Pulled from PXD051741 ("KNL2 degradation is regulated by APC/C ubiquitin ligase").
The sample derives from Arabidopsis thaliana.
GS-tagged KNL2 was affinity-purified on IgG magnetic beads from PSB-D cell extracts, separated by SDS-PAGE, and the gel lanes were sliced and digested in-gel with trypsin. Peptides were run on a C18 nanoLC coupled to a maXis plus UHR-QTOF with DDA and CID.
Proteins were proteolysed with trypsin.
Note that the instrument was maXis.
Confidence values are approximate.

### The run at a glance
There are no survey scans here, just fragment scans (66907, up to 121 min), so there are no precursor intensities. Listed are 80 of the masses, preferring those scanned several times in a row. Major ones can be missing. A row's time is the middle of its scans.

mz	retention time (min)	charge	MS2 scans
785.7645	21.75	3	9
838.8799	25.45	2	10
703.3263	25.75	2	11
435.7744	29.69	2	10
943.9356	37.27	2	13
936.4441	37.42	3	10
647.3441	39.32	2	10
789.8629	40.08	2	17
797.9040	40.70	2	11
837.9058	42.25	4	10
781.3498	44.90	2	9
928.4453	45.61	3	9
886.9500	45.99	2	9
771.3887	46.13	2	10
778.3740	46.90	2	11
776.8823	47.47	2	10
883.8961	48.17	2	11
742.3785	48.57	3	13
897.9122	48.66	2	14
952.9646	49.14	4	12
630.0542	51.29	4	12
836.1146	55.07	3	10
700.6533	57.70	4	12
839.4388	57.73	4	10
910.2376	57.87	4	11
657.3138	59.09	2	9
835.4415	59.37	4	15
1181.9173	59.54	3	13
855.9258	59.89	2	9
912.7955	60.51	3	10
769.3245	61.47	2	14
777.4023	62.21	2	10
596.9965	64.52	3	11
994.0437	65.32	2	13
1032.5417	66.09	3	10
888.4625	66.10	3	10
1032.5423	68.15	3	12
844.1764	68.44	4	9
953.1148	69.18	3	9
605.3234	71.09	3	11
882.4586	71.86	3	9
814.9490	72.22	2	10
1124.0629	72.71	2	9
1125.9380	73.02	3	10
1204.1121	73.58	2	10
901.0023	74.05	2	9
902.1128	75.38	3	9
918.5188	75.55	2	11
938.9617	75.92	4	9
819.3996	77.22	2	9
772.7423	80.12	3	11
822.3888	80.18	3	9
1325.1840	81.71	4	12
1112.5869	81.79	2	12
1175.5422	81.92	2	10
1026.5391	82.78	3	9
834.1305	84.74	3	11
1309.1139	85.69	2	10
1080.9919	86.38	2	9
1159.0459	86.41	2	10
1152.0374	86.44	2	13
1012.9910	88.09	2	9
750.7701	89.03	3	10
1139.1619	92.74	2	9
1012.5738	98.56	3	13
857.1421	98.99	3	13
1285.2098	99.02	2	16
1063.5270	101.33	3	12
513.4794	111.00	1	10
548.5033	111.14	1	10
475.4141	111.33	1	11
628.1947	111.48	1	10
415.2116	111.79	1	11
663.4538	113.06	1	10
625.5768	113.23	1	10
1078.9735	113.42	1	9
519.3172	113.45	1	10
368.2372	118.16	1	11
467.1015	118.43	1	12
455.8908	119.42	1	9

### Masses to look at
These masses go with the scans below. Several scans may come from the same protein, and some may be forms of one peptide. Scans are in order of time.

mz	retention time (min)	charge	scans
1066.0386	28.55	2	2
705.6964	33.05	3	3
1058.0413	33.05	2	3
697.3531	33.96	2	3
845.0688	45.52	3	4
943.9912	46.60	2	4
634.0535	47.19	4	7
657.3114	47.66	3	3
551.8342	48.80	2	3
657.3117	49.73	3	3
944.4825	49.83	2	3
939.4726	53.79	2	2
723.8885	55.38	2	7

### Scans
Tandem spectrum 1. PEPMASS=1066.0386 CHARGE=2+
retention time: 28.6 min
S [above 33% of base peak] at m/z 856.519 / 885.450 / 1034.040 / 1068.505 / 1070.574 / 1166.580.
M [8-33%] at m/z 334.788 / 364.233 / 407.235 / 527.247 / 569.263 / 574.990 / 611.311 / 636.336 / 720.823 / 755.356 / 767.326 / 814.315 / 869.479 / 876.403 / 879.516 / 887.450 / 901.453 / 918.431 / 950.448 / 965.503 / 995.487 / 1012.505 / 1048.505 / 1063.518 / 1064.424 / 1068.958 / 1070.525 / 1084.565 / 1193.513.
ID: LIHDDKGSVTISNDGATIM[+15.9949]K (prob. 0.60)
From: T-complex protein 1 subunit eta (CCT7, Q9SF16), if the peptide is right
Peak labels:
- b3, 364.233
- y3, 407.235
- y6, 636.336
- b9, 965.503
- precursor-CH4SO^2, 1034.040
- y10-NH3, 1048.505
- y11, 1166.580

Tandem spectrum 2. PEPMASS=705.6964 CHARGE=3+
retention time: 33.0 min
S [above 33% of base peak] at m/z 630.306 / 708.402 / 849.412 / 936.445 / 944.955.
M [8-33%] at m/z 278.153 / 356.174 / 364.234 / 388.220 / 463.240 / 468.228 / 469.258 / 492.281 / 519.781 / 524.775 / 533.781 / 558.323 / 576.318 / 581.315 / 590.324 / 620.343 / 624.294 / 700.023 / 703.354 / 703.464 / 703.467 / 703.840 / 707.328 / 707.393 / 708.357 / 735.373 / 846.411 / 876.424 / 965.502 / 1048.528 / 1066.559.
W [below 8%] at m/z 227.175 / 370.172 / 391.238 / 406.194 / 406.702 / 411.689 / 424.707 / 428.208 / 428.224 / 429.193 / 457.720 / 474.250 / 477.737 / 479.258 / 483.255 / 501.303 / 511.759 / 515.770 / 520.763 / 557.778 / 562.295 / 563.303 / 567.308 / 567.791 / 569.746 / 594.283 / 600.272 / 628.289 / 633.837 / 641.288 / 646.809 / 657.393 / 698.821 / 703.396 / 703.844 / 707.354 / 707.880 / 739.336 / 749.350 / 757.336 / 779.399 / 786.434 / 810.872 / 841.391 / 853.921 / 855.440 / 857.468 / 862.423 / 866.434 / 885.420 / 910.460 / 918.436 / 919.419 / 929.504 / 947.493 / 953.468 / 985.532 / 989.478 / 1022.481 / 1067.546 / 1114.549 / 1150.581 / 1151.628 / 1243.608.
ID: LIHDDKGSVTISNDGATIMK (prob. 0.99)
From: T-complex protein 1 subunit eta (CCT7, Q9SF16)
Peak labels:
- b2, 227.175
- y2, 278.153
- b3, 364.234
- y3, 391.238
- b9-H2O^2, 474.250
- b4, 479.258
- b9^2, 483.255
- y4, 492.281
- b10-H2O^2, 524.775
- b10^2, 533.781
- b11-H2O^2, 581.315
- b11^2, 590.324
- b5, 594.283
- y6, 620.343
- y18^3, 630.306
- b12^2, 633.837
- precursor-NH3^3, 700.023
- y7, 735.373
- b7, 779.399
- y8, 849.412
- b17-H2O^2, 853.921
- b8, 866.434
- y17^2, 876.424
- b18-H2O^2, 910.460
- y9-H2O, 918.436
- y9-NH3, 919.419
- y9, 936.445
- y18^2, 944.955
- b9-H2O, 947.493
- b9, 965.502
- b10-H2O, 1048.528
- b10, 1066.559
- y11, 1150.581

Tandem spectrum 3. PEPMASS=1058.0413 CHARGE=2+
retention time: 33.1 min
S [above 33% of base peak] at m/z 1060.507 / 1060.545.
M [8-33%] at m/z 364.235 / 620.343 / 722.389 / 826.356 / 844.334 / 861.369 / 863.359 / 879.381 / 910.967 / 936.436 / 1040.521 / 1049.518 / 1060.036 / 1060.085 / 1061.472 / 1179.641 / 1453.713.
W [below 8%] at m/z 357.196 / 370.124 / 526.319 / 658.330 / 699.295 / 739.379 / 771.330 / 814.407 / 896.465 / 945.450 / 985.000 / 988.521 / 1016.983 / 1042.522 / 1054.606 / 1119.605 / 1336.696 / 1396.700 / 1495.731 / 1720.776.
Same neutral mass as scan 2, at another charge and at about the same time. Shared peaks include that scan's b3, y6 and y9.
ID: LIHDDKGSVTISNDGATIMK (prob. 0.90)
From: T-complex protein 1 subunit eta (CCT7, Q9SF16)
Peak labels:
- b3, 364.235
- y6, 620.343
- b6, 722.389
- b14-H2O^2, 739.379
- b18-NH3^2, 910.967
- y9, 936.436
- b19^2, 985.000
- y10, 1049.518
- b11, 1179.641
- y13, 1336.696
- b14, 1495.731

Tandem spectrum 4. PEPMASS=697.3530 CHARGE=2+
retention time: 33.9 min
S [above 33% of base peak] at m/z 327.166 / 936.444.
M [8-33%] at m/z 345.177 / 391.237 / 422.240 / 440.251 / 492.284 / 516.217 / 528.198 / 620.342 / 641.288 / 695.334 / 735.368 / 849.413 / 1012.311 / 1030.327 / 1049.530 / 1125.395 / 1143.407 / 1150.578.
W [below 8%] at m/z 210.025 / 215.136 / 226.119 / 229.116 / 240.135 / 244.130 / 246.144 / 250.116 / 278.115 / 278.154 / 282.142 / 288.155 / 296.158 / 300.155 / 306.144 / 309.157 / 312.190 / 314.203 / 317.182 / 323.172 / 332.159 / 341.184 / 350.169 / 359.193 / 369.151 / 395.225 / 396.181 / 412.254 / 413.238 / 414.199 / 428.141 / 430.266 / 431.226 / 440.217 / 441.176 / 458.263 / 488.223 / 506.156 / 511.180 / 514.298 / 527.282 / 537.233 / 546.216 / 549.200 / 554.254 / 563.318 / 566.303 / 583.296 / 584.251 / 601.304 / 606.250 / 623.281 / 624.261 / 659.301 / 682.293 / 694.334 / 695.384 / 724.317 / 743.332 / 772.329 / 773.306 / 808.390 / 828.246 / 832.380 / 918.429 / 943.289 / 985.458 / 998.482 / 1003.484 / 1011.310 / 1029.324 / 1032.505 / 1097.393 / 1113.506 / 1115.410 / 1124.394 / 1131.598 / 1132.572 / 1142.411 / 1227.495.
Against scan 2, this peptide measures about 721.38 Da lighter. Recurring here: scan 2's y2, y3, y4, y6, y7, y8, y9 and y11. Moved by the same mass: that scan's b9 to 244.130 (b3 here), b10 to 345.177 (b4 here).
ID: GSVTISNDGATIMK (prob. 0.99)
From: T-complex protein 1 subunit eta (CCT7, Q9SF16)
Peak labels:
- b3-H2O, 226.119
- b3, 244.130
- y2, 278.154
- internal SVT, 288.155
- a4, 317.182
- b4-H2O, 327.166
- b4, 345.177
- y3, 391.237
- a5, 430.266
- b5-H2O, 440.251
- b5, 458.263
- y4, 492.284
- b6-H2O, 527.282
- y5, 563.318
- y6, 620.342
- y7, 735.368
- y8-NH3, 832.380
- y8, 849.413
- y9-H2O, 918.429
- y9, 936.444
- b11-H2O, 985.458
- y10-NH3, 1032.505
- y10, 1049.530
- y11-H2O, 1132.572
- y11, 1150.578

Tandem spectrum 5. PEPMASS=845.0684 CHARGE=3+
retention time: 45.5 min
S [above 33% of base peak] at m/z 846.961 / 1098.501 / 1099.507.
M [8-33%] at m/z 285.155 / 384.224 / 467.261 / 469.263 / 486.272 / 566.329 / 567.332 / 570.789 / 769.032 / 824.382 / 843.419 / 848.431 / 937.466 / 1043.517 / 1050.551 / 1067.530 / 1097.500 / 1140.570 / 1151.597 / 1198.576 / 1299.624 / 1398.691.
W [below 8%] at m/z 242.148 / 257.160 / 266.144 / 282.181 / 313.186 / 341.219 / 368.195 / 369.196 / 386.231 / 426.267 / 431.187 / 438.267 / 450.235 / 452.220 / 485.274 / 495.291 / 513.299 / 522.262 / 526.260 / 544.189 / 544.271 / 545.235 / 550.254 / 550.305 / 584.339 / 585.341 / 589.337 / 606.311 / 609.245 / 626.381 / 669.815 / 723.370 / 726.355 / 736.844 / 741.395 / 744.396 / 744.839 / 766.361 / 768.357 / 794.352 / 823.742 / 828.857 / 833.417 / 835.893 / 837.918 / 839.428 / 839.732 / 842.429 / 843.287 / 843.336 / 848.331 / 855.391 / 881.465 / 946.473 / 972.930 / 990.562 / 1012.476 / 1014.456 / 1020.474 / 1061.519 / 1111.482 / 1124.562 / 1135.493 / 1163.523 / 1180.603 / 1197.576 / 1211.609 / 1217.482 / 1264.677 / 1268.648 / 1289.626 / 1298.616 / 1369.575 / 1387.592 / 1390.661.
ID: LDYRPVHM[+15.9949]DTLDDEIDTFPPK (prob. 0.90)
From: Succinate dehydrogenase [ubiquinone] flavoprotein subunit 1, mitochondrial (SDH1-1, O82663)
Peak labels:
- y3, 341.219
- y9-H2O^2, 522.262
- y5, 589.337
- b12^2, 736.844
- b6, 744.396
- y13-NH3^2, 744.839
- y19^3, 769.032
- b13^2, 794.352
- b7, 881.465
- y8, 946.473
- b16^2, 972.930
- b17-H2O^2, 1014.456
- y9-H2O, 1043.517
- y9, 1061.519
- y11, 1289.626
- y12, 1390.661

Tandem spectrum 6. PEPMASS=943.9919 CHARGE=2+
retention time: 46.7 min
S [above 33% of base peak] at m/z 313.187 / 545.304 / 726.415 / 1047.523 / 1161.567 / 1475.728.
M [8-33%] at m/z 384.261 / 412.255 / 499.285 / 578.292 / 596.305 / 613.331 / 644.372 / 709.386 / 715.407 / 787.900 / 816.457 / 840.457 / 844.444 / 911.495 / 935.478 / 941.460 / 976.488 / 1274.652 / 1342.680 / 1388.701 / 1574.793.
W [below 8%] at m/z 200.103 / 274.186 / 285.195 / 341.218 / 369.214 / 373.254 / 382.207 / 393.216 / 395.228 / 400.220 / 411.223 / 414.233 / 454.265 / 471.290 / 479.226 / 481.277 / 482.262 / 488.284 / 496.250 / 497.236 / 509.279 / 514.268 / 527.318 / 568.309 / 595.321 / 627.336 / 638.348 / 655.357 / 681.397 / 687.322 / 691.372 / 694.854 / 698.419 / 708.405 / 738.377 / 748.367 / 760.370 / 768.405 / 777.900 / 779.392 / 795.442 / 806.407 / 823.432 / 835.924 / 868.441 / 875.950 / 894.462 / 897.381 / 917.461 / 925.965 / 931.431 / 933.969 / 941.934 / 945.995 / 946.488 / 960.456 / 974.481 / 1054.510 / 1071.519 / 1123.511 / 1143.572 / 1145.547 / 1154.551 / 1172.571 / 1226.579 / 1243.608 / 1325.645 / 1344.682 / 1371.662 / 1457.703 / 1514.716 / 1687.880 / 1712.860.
ID: AQLVSNINAC[+57.0215]TAVGDVVR (prob. 0.99)
From: T-complex protein 1 subunit eta (CCT7, Q9SF16)
Peak labels:
- b2, 200.103
- y2, 274.186
- a3, 285.195
- b3, 313.187
- internal QLV, 341.218
- y3, 373.254
- a4, 384.261
- b4-NH3, 395.228
- b4, 412.255
- internal LVSN, 414.233
- a5, 471.290
- b5-H2O, 481.277
- b5-NH3, 482.262
- y4, 488.284
- b5, 499.285
- y5, 545.304
- b6-H2O, 595.321
- b6-NH3, 596.305
- b6, 613.331
- y6, 644.372
- y13^2, 694.854
- a7, 698.419
- b7-H2O, 708.405
- b7-NH3, 709.386
- y7, 715.407
- b7, 726.415
- y15-NH3^2, 779.392
- y15^2, 787.900
- y8, 816.457
- b8-NH3, 823.432
- y16-NH3^2, 835.924
- b8, 840.457
- y16^2, 844.444
- b9-NH3, 894.462
- b9, 911.495
- precursor-NH3^2, 935.478
- y9, 976.488
- y10, 1047.523
- b10, 1071.519
- y11, 1161.567
- b11, 1172.571
- b12-NH3, 1226.579
- b12, 1243.608
- y12, 1274.652
- b13-NH3, 1325.645
- b13, 1342.680
- y13-NH3, 1371.662
- y13, 1388.701
- y14-H2O, 1457.703
- y14, 1475.728
- b15, 1514.716
- y15, 1574.793
- y16, 1687.880
- b17, 1712.860

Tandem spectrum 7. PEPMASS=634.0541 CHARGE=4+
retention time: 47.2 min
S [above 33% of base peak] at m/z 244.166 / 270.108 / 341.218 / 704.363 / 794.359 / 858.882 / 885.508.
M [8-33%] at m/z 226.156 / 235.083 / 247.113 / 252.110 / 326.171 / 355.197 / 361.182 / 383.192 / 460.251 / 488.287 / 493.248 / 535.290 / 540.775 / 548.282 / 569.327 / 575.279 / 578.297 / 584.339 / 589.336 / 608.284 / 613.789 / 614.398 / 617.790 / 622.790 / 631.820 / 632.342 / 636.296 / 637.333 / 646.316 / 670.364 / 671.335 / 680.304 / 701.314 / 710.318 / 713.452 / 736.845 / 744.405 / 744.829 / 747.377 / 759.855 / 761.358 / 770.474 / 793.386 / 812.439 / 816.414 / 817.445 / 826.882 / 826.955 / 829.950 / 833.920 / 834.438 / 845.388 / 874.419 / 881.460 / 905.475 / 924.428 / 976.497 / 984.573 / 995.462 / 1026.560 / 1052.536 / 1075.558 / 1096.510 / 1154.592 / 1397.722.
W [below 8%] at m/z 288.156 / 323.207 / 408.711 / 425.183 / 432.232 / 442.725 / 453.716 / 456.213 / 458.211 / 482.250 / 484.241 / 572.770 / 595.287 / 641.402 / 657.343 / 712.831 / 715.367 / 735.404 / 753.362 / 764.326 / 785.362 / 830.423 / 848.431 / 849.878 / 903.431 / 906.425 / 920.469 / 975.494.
The same neutral mass as scan 5, in a different charge state, but 2 min later. The peaks in common include that scan's b6, b7, b12^2, b13^2, y3 and y5.
ID: LDYRPVHM[+15.9949]DTLDDEIDTFPPK (prob. 0.98)
From: Succinate dehydrogenase [ubiquinone] flavoprotein subunit 1, mitochondrial (SDH1-1, O82663)
Peak labels:
- y2-H2O, 226.156
- y2, 244.166
- y3-H2O, 323.207
- y3, 341.218
- b7-H2O^2, 432.232
- y4, 488.287
- b4, 548.282
- y5, 589.336
- b10-H2O^2, 613.789
- b10^2, 622.790
- y6, 704.363
- b12^2, 736.845
- b6, 744.405
- b13^2, 794.359
- y7, 817.445
- b14-H2O^2, 849.878
- b14^2, 858.882
- b7, 881.460
- b15-H2O^2, 906.425

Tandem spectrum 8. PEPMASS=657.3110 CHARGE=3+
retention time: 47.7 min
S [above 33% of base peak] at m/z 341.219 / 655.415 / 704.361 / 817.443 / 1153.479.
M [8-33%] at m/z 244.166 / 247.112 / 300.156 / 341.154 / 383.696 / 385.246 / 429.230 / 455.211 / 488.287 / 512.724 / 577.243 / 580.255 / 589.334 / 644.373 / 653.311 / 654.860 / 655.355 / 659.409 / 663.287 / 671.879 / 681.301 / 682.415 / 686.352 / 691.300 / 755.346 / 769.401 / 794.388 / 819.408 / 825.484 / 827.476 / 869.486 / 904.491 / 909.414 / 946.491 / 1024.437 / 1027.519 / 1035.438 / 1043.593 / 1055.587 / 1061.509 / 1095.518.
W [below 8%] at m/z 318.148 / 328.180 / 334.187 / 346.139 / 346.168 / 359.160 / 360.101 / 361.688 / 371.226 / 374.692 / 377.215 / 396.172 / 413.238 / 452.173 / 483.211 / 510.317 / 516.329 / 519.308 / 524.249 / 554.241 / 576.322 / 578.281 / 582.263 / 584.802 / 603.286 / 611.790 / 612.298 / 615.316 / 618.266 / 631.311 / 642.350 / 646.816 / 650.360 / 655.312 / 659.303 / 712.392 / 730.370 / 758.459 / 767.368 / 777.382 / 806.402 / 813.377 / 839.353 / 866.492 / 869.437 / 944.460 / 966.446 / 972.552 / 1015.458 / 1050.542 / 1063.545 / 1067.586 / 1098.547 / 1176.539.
Compared with scan 5, this peptide measures about 563.27 Da lighter. Shared peaks include that scan's y3, y5, y8 and y9. Moved by the same mass, divided by the ion's charge: scan 5's b12^2 to 455.211 (b8^2 here), b13^2 to 512.724 (b9^2 here), b16^2 to 691.300 (b12^2 here).
ID: PVHMDTLDDEIDTFPPK (prob. 0.99)
From: Succinate dehydrogenase [ubiquinone] flavoprotein subunit 1, mitochondrial (SDH1-1, O82663)
Peak labels:
- y2, 244.166
- b3, 334.187
- b6^2, 341.154
- y3, 341.219
- internal DDE, 360.101
- b8^2, 455.211
- y4, 488.287
- b9^2, 512.724
- b10^2, 577.243
- b5, 580.255
- y5, 589.334
- a6, 653.311
- b6-H2O, 663.287
- b6, 681.301
- y6-H2O, 686.352
- b12^2, 691.300
- y6, 704.361
- b7, 794.388
- y7, 817.443
- b8, 909.414
- y8, 946.491
- b9, 1024.437
- y9, 1061.509
- b10, 1153.479
- y10, 1176.539

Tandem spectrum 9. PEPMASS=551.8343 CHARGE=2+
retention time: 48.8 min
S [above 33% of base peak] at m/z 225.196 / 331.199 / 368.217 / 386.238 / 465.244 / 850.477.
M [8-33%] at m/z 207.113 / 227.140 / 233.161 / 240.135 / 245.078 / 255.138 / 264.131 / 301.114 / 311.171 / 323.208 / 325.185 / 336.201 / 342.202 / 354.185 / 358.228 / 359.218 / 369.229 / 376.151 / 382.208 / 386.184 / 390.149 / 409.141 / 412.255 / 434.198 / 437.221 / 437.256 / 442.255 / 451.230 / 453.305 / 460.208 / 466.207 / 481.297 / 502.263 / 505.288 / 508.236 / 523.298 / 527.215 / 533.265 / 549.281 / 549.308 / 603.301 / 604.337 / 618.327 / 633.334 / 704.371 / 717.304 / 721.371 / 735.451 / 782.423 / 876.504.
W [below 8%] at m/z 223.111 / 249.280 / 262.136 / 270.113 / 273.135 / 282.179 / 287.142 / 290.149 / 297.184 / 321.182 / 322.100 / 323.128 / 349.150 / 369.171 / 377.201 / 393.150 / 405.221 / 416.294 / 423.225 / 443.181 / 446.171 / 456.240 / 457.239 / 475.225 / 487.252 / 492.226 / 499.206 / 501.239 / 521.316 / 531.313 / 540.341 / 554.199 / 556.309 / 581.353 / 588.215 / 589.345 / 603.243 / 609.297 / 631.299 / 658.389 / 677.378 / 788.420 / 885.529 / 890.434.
ID: [+26.0157]-LLDIVHPAAK (prob. 0.85)
From: T-complex protein 1 subunit eta (CCT7, Q9SF16)
Peak labels:
- a2, 225.196
- internal PAA, 240.135
- internal LDI, 342.202
- b6^2, 359.218
- b3, 368.217
- y4, 386.238
- internal VHPA, 405.221
- a4, 453.305
- internal DIVH, 465.244
- b4, 481.297
- y5, 523.298
- y7, 735.451
- y8, 850.477

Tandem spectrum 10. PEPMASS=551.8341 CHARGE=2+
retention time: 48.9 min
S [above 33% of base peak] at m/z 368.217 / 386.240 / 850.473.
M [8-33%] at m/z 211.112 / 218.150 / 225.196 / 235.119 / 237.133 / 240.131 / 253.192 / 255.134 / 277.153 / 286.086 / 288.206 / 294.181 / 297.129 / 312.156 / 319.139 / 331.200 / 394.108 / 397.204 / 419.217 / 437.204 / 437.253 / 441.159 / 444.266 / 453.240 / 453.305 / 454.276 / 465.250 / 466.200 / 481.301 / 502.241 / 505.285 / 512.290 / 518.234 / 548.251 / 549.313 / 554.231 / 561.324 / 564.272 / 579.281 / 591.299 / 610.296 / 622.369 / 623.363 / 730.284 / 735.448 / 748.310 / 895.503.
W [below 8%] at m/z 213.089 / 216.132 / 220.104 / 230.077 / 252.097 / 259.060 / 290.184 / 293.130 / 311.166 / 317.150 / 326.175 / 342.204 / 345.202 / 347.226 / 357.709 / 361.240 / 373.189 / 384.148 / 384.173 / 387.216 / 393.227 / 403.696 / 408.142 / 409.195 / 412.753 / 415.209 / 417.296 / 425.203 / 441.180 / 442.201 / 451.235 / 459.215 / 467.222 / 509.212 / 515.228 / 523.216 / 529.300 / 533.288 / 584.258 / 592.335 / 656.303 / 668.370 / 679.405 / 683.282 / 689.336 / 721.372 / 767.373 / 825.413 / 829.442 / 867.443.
The same precursor as scan 9 and at about the same time. The peaks in common include that scan's b3, b4, y4, y7 and y8.
ID: [+26.0157]-LLDIVHPAAK (prob. 0.85)
From: T-complex protein 1 subunit eta (CCT7, Q9SF16)
Peak labels:
- y2, 218.150
- a2, 225.196
- b2, 253.192
- internal LDI, 342.204
- b3, 368.217
- y4, 386.240
- a4, 453.305
- b4, 481.301
- y6, 622.369
- y7, 735.448
- y8, 850.473

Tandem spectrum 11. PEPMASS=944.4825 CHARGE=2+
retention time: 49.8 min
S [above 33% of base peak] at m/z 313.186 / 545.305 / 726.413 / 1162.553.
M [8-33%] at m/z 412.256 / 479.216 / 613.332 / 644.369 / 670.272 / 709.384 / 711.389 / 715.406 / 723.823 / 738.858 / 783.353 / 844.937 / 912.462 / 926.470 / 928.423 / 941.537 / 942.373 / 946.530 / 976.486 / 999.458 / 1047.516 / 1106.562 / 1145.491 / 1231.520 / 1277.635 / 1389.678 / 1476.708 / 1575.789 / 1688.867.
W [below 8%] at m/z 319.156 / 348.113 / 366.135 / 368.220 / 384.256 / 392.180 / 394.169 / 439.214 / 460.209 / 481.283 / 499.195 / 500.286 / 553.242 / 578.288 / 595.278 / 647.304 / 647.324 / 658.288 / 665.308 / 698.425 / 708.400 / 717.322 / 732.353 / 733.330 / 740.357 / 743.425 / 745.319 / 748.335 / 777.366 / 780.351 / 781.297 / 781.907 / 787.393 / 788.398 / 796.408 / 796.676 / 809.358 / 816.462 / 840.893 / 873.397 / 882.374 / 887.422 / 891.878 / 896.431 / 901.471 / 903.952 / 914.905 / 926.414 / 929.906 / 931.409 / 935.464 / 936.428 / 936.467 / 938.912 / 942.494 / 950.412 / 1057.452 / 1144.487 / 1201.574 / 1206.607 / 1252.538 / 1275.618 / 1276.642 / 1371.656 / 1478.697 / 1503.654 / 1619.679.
Against scan 6, the neutral mass is about 0.98 Da heavier. Shared peaks include scan 6's b6, b7, y5, y6, y7, y8, y9 and y10. Shifted by that mass: scan 6's b9 to 912.462, y11 to 1162.553, y12 to 1275.618, y13 to 1389.678, y14 to 1476.708.
ID: AQLVSNIN[+0.9840]AC[+57.0215]TAVGDVVR (prob. 0.99)
From: T-complex protein 1 subunit eta (CCT7, Q9SF16)
Peak labels:
- b3, 313.186
- b4, 412.256
- b5-H2O, 481.283
- y5, 545.305
- b6, 613.332
- y6, 644.369
- b7-H2O, 708.400
- b7-NH3, 709.384
- y7, 715.406
- b7, 726.413
- y14^2, 738.858
- y15^2, 788.398
- y8, 816.462
- y16^2, 844.937
- b9, 912.462
- precursor-H2O^2, 935.464
- y9, 976.486
- y10, 1047.516
- y11, 1162.553
- y12, 1275.618
- y13-H2O, 1371.656
- y13, 1389.678
- y14, 1476.708
- y15, 1575.789
- y16, 1688.867

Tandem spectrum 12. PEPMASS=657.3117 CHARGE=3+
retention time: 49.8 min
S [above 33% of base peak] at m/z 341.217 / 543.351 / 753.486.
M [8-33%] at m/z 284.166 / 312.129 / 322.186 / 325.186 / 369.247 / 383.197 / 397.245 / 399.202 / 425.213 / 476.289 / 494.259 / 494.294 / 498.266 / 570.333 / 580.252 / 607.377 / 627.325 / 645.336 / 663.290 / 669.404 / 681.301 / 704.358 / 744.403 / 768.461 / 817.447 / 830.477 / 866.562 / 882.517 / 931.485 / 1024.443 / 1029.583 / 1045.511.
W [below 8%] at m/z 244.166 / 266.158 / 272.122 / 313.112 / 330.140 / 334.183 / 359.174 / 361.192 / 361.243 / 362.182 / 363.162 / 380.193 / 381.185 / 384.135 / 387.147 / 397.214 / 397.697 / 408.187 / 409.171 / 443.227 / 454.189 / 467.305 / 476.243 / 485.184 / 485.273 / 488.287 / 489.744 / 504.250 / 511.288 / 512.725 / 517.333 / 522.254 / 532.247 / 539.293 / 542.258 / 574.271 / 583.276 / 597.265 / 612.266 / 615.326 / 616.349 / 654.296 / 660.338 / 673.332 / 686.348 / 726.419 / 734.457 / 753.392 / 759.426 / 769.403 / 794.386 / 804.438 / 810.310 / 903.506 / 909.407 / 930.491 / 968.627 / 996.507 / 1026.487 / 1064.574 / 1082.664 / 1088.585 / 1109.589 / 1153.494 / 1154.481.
The same precursor as scan 8, but 2 min later. The peaks in common include that scan's b9, b9^2, b10, y2, y3, y4, y6 and y7.
ID: PVHMDTLDDEIDTFPPK (prob. 0.99)
From: Succinate dehydrogenase [ubiquinone] flavoprotein subunit 1, mitochondrial (SDH1-1, O82663)
Peak labels:
- y2, 244.166
- b3, 334.183
- y3, 341.217
- b7^2, 397.697
- y4, 488.287
- b9^2, 512.725
- y9-H2O^2, 522.254
- b5, 580.252
- b6-H2O, 663.290
- b6, 681.301
- y6-H2O, 686.348
- y6, 704.358
- b7, 794.386
- y7, 817.447
- b8, 909.407
- b9, 1024.443
- b10, 1153.494

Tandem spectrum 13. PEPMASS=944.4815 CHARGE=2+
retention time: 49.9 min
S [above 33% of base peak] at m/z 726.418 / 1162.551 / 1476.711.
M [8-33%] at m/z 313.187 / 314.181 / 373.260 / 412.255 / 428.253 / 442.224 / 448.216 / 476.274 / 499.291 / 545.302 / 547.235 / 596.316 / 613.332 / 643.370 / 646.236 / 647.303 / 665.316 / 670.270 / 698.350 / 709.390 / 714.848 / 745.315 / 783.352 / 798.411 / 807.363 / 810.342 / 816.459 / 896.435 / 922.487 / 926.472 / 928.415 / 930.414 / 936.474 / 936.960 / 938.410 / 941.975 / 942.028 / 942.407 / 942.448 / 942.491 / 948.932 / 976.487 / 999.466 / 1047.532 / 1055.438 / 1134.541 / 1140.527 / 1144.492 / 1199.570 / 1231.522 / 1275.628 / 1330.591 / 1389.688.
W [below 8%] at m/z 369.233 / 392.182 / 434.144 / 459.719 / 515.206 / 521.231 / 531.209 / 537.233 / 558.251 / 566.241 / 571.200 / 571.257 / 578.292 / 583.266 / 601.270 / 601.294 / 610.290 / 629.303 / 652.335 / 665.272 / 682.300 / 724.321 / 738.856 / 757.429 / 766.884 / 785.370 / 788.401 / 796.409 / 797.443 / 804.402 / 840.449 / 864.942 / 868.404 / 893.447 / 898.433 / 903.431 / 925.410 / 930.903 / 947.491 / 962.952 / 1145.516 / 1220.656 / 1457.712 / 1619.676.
The same precursor as scan 11 and at about the same time. The peaks in common include that scan's y9, y10, y11, y12, y13, y14, y14^2 and y15^2.
ID: AQLVSNIN[+0.9840]AC[+57.0215]TAVGDVVR (prob. 0.98)
From: T-complex protein 1 subunit eta (CCT7, Q9SF16)
Peak labels:
- b3, 313.187
- y3, 373.260
- b4, 412.255
- internal QLVS, 428.253
- b5, 499.291
- y5, 545.302
- b6, 613.332
- b7-NH3, 709.390
- b7, 726.418
- y14^2, 738.856
- y15^2, 788.401
- y8, 816.459
- y9, 976.487
- y10, 1047.532
- y11-NH3, 1145.516
- y11, 1162.551
- y12, 1275.628
- y13, 1389.688
- y14, 1476.711

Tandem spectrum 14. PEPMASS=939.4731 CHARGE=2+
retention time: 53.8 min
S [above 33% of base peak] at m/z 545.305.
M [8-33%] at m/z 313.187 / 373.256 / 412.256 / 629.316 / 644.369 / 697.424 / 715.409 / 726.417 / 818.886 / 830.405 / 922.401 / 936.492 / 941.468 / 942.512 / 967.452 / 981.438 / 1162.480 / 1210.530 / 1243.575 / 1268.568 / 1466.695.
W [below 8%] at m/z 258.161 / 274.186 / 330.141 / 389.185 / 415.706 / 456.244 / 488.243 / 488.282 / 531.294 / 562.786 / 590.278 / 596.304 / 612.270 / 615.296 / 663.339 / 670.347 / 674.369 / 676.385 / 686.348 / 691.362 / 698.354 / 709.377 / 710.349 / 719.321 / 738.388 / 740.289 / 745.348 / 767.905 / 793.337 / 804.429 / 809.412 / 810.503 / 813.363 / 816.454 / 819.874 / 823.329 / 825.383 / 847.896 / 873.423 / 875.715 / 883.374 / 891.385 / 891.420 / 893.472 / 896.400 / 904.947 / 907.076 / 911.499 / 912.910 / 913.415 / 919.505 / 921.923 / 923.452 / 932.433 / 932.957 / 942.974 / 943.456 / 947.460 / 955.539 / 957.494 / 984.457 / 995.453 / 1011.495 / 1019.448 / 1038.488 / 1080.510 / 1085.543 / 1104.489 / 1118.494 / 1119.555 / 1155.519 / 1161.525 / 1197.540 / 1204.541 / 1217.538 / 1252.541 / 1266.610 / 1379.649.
Compared with scan 6, the neutral mass is about 9.04 Da lighter. Shared peaks include scan 6's b9, y2, y3, y4, y5, y6, y7 and y8. Shifted by that mass: that scan's y9 to 967.452, y10 to 1038.488, y13 to 1379.649, y14 to 1466.695.
ID: AQLVSNINAC[+47.9847]TAVGDVVR (prob. 0.90)
From: T-complex protein 1 subunit eta (CCT7, Q9SF16)
Peak labels:
- y2, 274.186
- b3, 313.187
- y3, 373.256
- b4, 412.256
- y4, 488.282
- y5, 545.305
- b6-NH3, 596.304
- y6, 644.369
- b7-NH3, 709.377
- y7, 715.409
- b7, 726.417
- y8, 816.454
- b9-H2O, 893.472
- b9, 911.499
- y9, 967.452
- y10, 1038.488
- b12-NH3, 1217.538
- y13, 1379.649
- y14, 1466.695

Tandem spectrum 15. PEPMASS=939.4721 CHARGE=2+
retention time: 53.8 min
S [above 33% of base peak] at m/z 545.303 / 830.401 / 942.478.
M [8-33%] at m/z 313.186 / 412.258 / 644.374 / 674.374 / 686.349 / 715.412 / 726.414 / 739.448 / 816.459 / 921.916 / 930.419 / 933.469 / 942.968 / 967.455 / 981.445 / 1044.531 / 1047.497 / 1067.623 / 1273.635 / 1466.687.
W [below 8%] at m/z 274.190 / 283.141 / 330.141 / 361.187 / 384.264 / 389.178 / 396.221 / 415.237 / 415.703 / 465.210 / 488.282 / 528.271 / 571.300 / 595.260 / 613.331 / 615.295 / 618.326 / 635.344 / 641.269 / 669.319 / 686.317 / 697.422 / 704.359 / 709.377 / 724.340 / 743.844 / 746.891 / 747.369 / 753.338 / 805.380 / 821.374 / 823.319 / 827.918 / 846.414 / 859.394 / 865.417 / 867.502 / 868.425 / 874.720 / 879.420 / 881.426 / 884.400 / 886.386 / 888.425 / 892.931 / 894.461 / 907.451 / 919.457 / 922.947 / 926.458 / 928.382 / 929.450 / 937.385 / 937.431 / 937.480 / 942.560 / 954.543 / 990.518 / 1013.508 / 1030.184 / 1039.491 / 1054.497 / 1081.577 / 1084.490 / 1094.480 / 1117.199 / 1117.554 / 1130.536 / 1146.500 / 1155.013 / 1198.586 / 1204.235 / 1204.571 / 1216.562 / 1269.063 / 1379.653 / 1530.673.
The same neutral mass and time as scan 14, whose y4, y5, y6, y7, y8, y9, y13 and y14 are here too. So this is probably the same peptide, though this scan can't settle it alone.
ID: unidentified

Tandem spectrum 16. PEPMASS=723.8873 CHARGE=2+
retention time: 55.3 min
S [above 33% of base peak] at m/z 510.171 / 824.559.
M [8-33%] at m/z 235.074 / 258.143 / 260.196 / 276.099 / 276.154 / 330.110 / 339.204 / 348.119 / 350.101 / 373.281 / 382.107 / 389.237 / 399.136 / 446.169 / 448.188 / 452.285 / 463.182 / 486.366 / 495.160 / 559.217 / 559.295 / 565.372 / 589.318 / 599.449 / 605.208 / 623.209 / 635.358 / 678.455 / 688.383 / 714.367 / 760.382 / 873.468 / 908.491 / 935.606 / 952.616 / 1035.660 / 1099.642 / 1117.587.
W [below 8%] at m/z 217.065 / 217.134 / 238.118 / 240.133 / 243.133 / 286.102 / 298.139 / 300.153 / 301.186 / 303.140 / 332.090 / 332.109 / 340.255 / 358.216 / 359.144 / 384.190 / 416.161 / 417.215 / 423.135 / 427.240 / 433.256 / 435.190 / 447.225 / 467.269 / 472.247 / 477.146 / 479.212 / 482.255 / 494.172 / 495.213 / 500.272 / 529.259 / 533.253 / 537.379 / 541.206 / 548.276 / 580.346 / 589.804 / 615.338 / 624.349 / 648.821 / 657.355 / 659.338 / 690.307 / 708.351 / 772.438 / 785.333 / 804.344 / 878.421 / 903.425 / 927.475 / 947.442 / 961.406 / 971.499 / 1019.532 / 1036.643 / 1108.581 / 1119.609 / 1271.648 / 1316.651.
ID: [+42.0106]-ASM[+15.9949]M[+15.9949]QPQIILLK (prob. 0.99)
From: T-complex protein 1 subunit eta (CCT7, Q9SF16)
Peak labels:
- y2, 260.196
- b3-H2O, 330.110
- internal PQI, 339.204
- b3, 348.119
- y3, 373.281
- internal SM[+15.9949]M[+15.9949], 382.107
- internal M[+15.9949]M[+15.9949]Q, 423.135
- internal PQII, 452.285
- b4-H2O, 477.146
- y4, 486.366
- b4, 495.160
- internal SM[+15.9949]M[+15.9949]Q, 510.171
- b5-CH4SO, 559.217
- internal PQIIL, 565.372
- y5, 599.449
- b5-H2O, 605.208
- y10-NH3^2, 615.338
- b5, 623.209
- internal PQIILL, 678.455
- y7, 824.559
- y8-NH3, 935.606
- y8, 952.616
- b8, 961.406
- y9, 1099.642
Probably co-isolated: M[+15.9949]SDLIYRPEEEVVAELEK (3+, m/z 722.69): b2 235.074, y2 276.154, b3 350.101, y3 389.237, b4 463.182, y5 589.318, y6 688.383

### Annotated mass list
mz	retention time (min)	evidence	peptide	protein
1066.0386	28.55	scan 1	LIHDDKGSVTISNDGATIM[+15.9949]K (uncertain)	CCT7, if the peptide is right
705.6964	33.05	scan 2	LIHDDKGSVTISNDGATIMK	CCT7
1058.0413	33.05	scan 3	LIHDDKGSVTISNDGATIMK	CCT7
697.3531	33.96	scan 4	GSVTISNDGATIMK	CCT7
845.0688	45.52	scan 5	LDYRPVHM[+15.9949]DTLDDEIDTFPPK	SDH1-1
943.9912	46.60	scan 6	AQLVSNINAC[+57.0215]TAVGDVVR	CCT7
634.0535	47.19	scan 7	LDYRPVHM[+15.9949]DTLDDEIDTFPPK	SDH1-1
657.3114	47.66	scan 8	PVHMDTLDDEIDTFPPK	SDH1-1
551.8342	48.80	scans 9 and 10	[+26.0157]-LLDIVHPAAK	CCT7
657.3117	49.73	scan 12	PVHMDTLDDEIDTFPPK	SDH1-1
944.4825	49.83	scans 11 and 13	AQLVSNIN[+0.9840]AC[+57.0215]TAVGDVVR	CCT7
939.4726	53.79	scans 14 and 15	AQLVSNINAC[+47.9847]TAVGDVVR	CCT7
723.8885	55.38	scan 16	[+42.0106]-ASM[+15.9949]M[+15.9949]QPQIILLK	CCT7

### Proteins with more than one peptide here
- Scans 2, 3, 4, 6, 9, 10, 11, 13, 14 and 16: 5 peptides of T-complex protein 1 subunit eta (CCT7, Q9SF16). These scans cover residues 2-13, 23-40 and 51-80 of its 557 residues. Scan 1 may belong here too.
- Scans 5, 7, 8 and 12: 2 peptides of Succinate dehydrogenase [ubiquinone] flavoprotein subunit 1, mitochondrial (SDH1-1, O82663). These scans cover residues 610-630 of its 634 residues.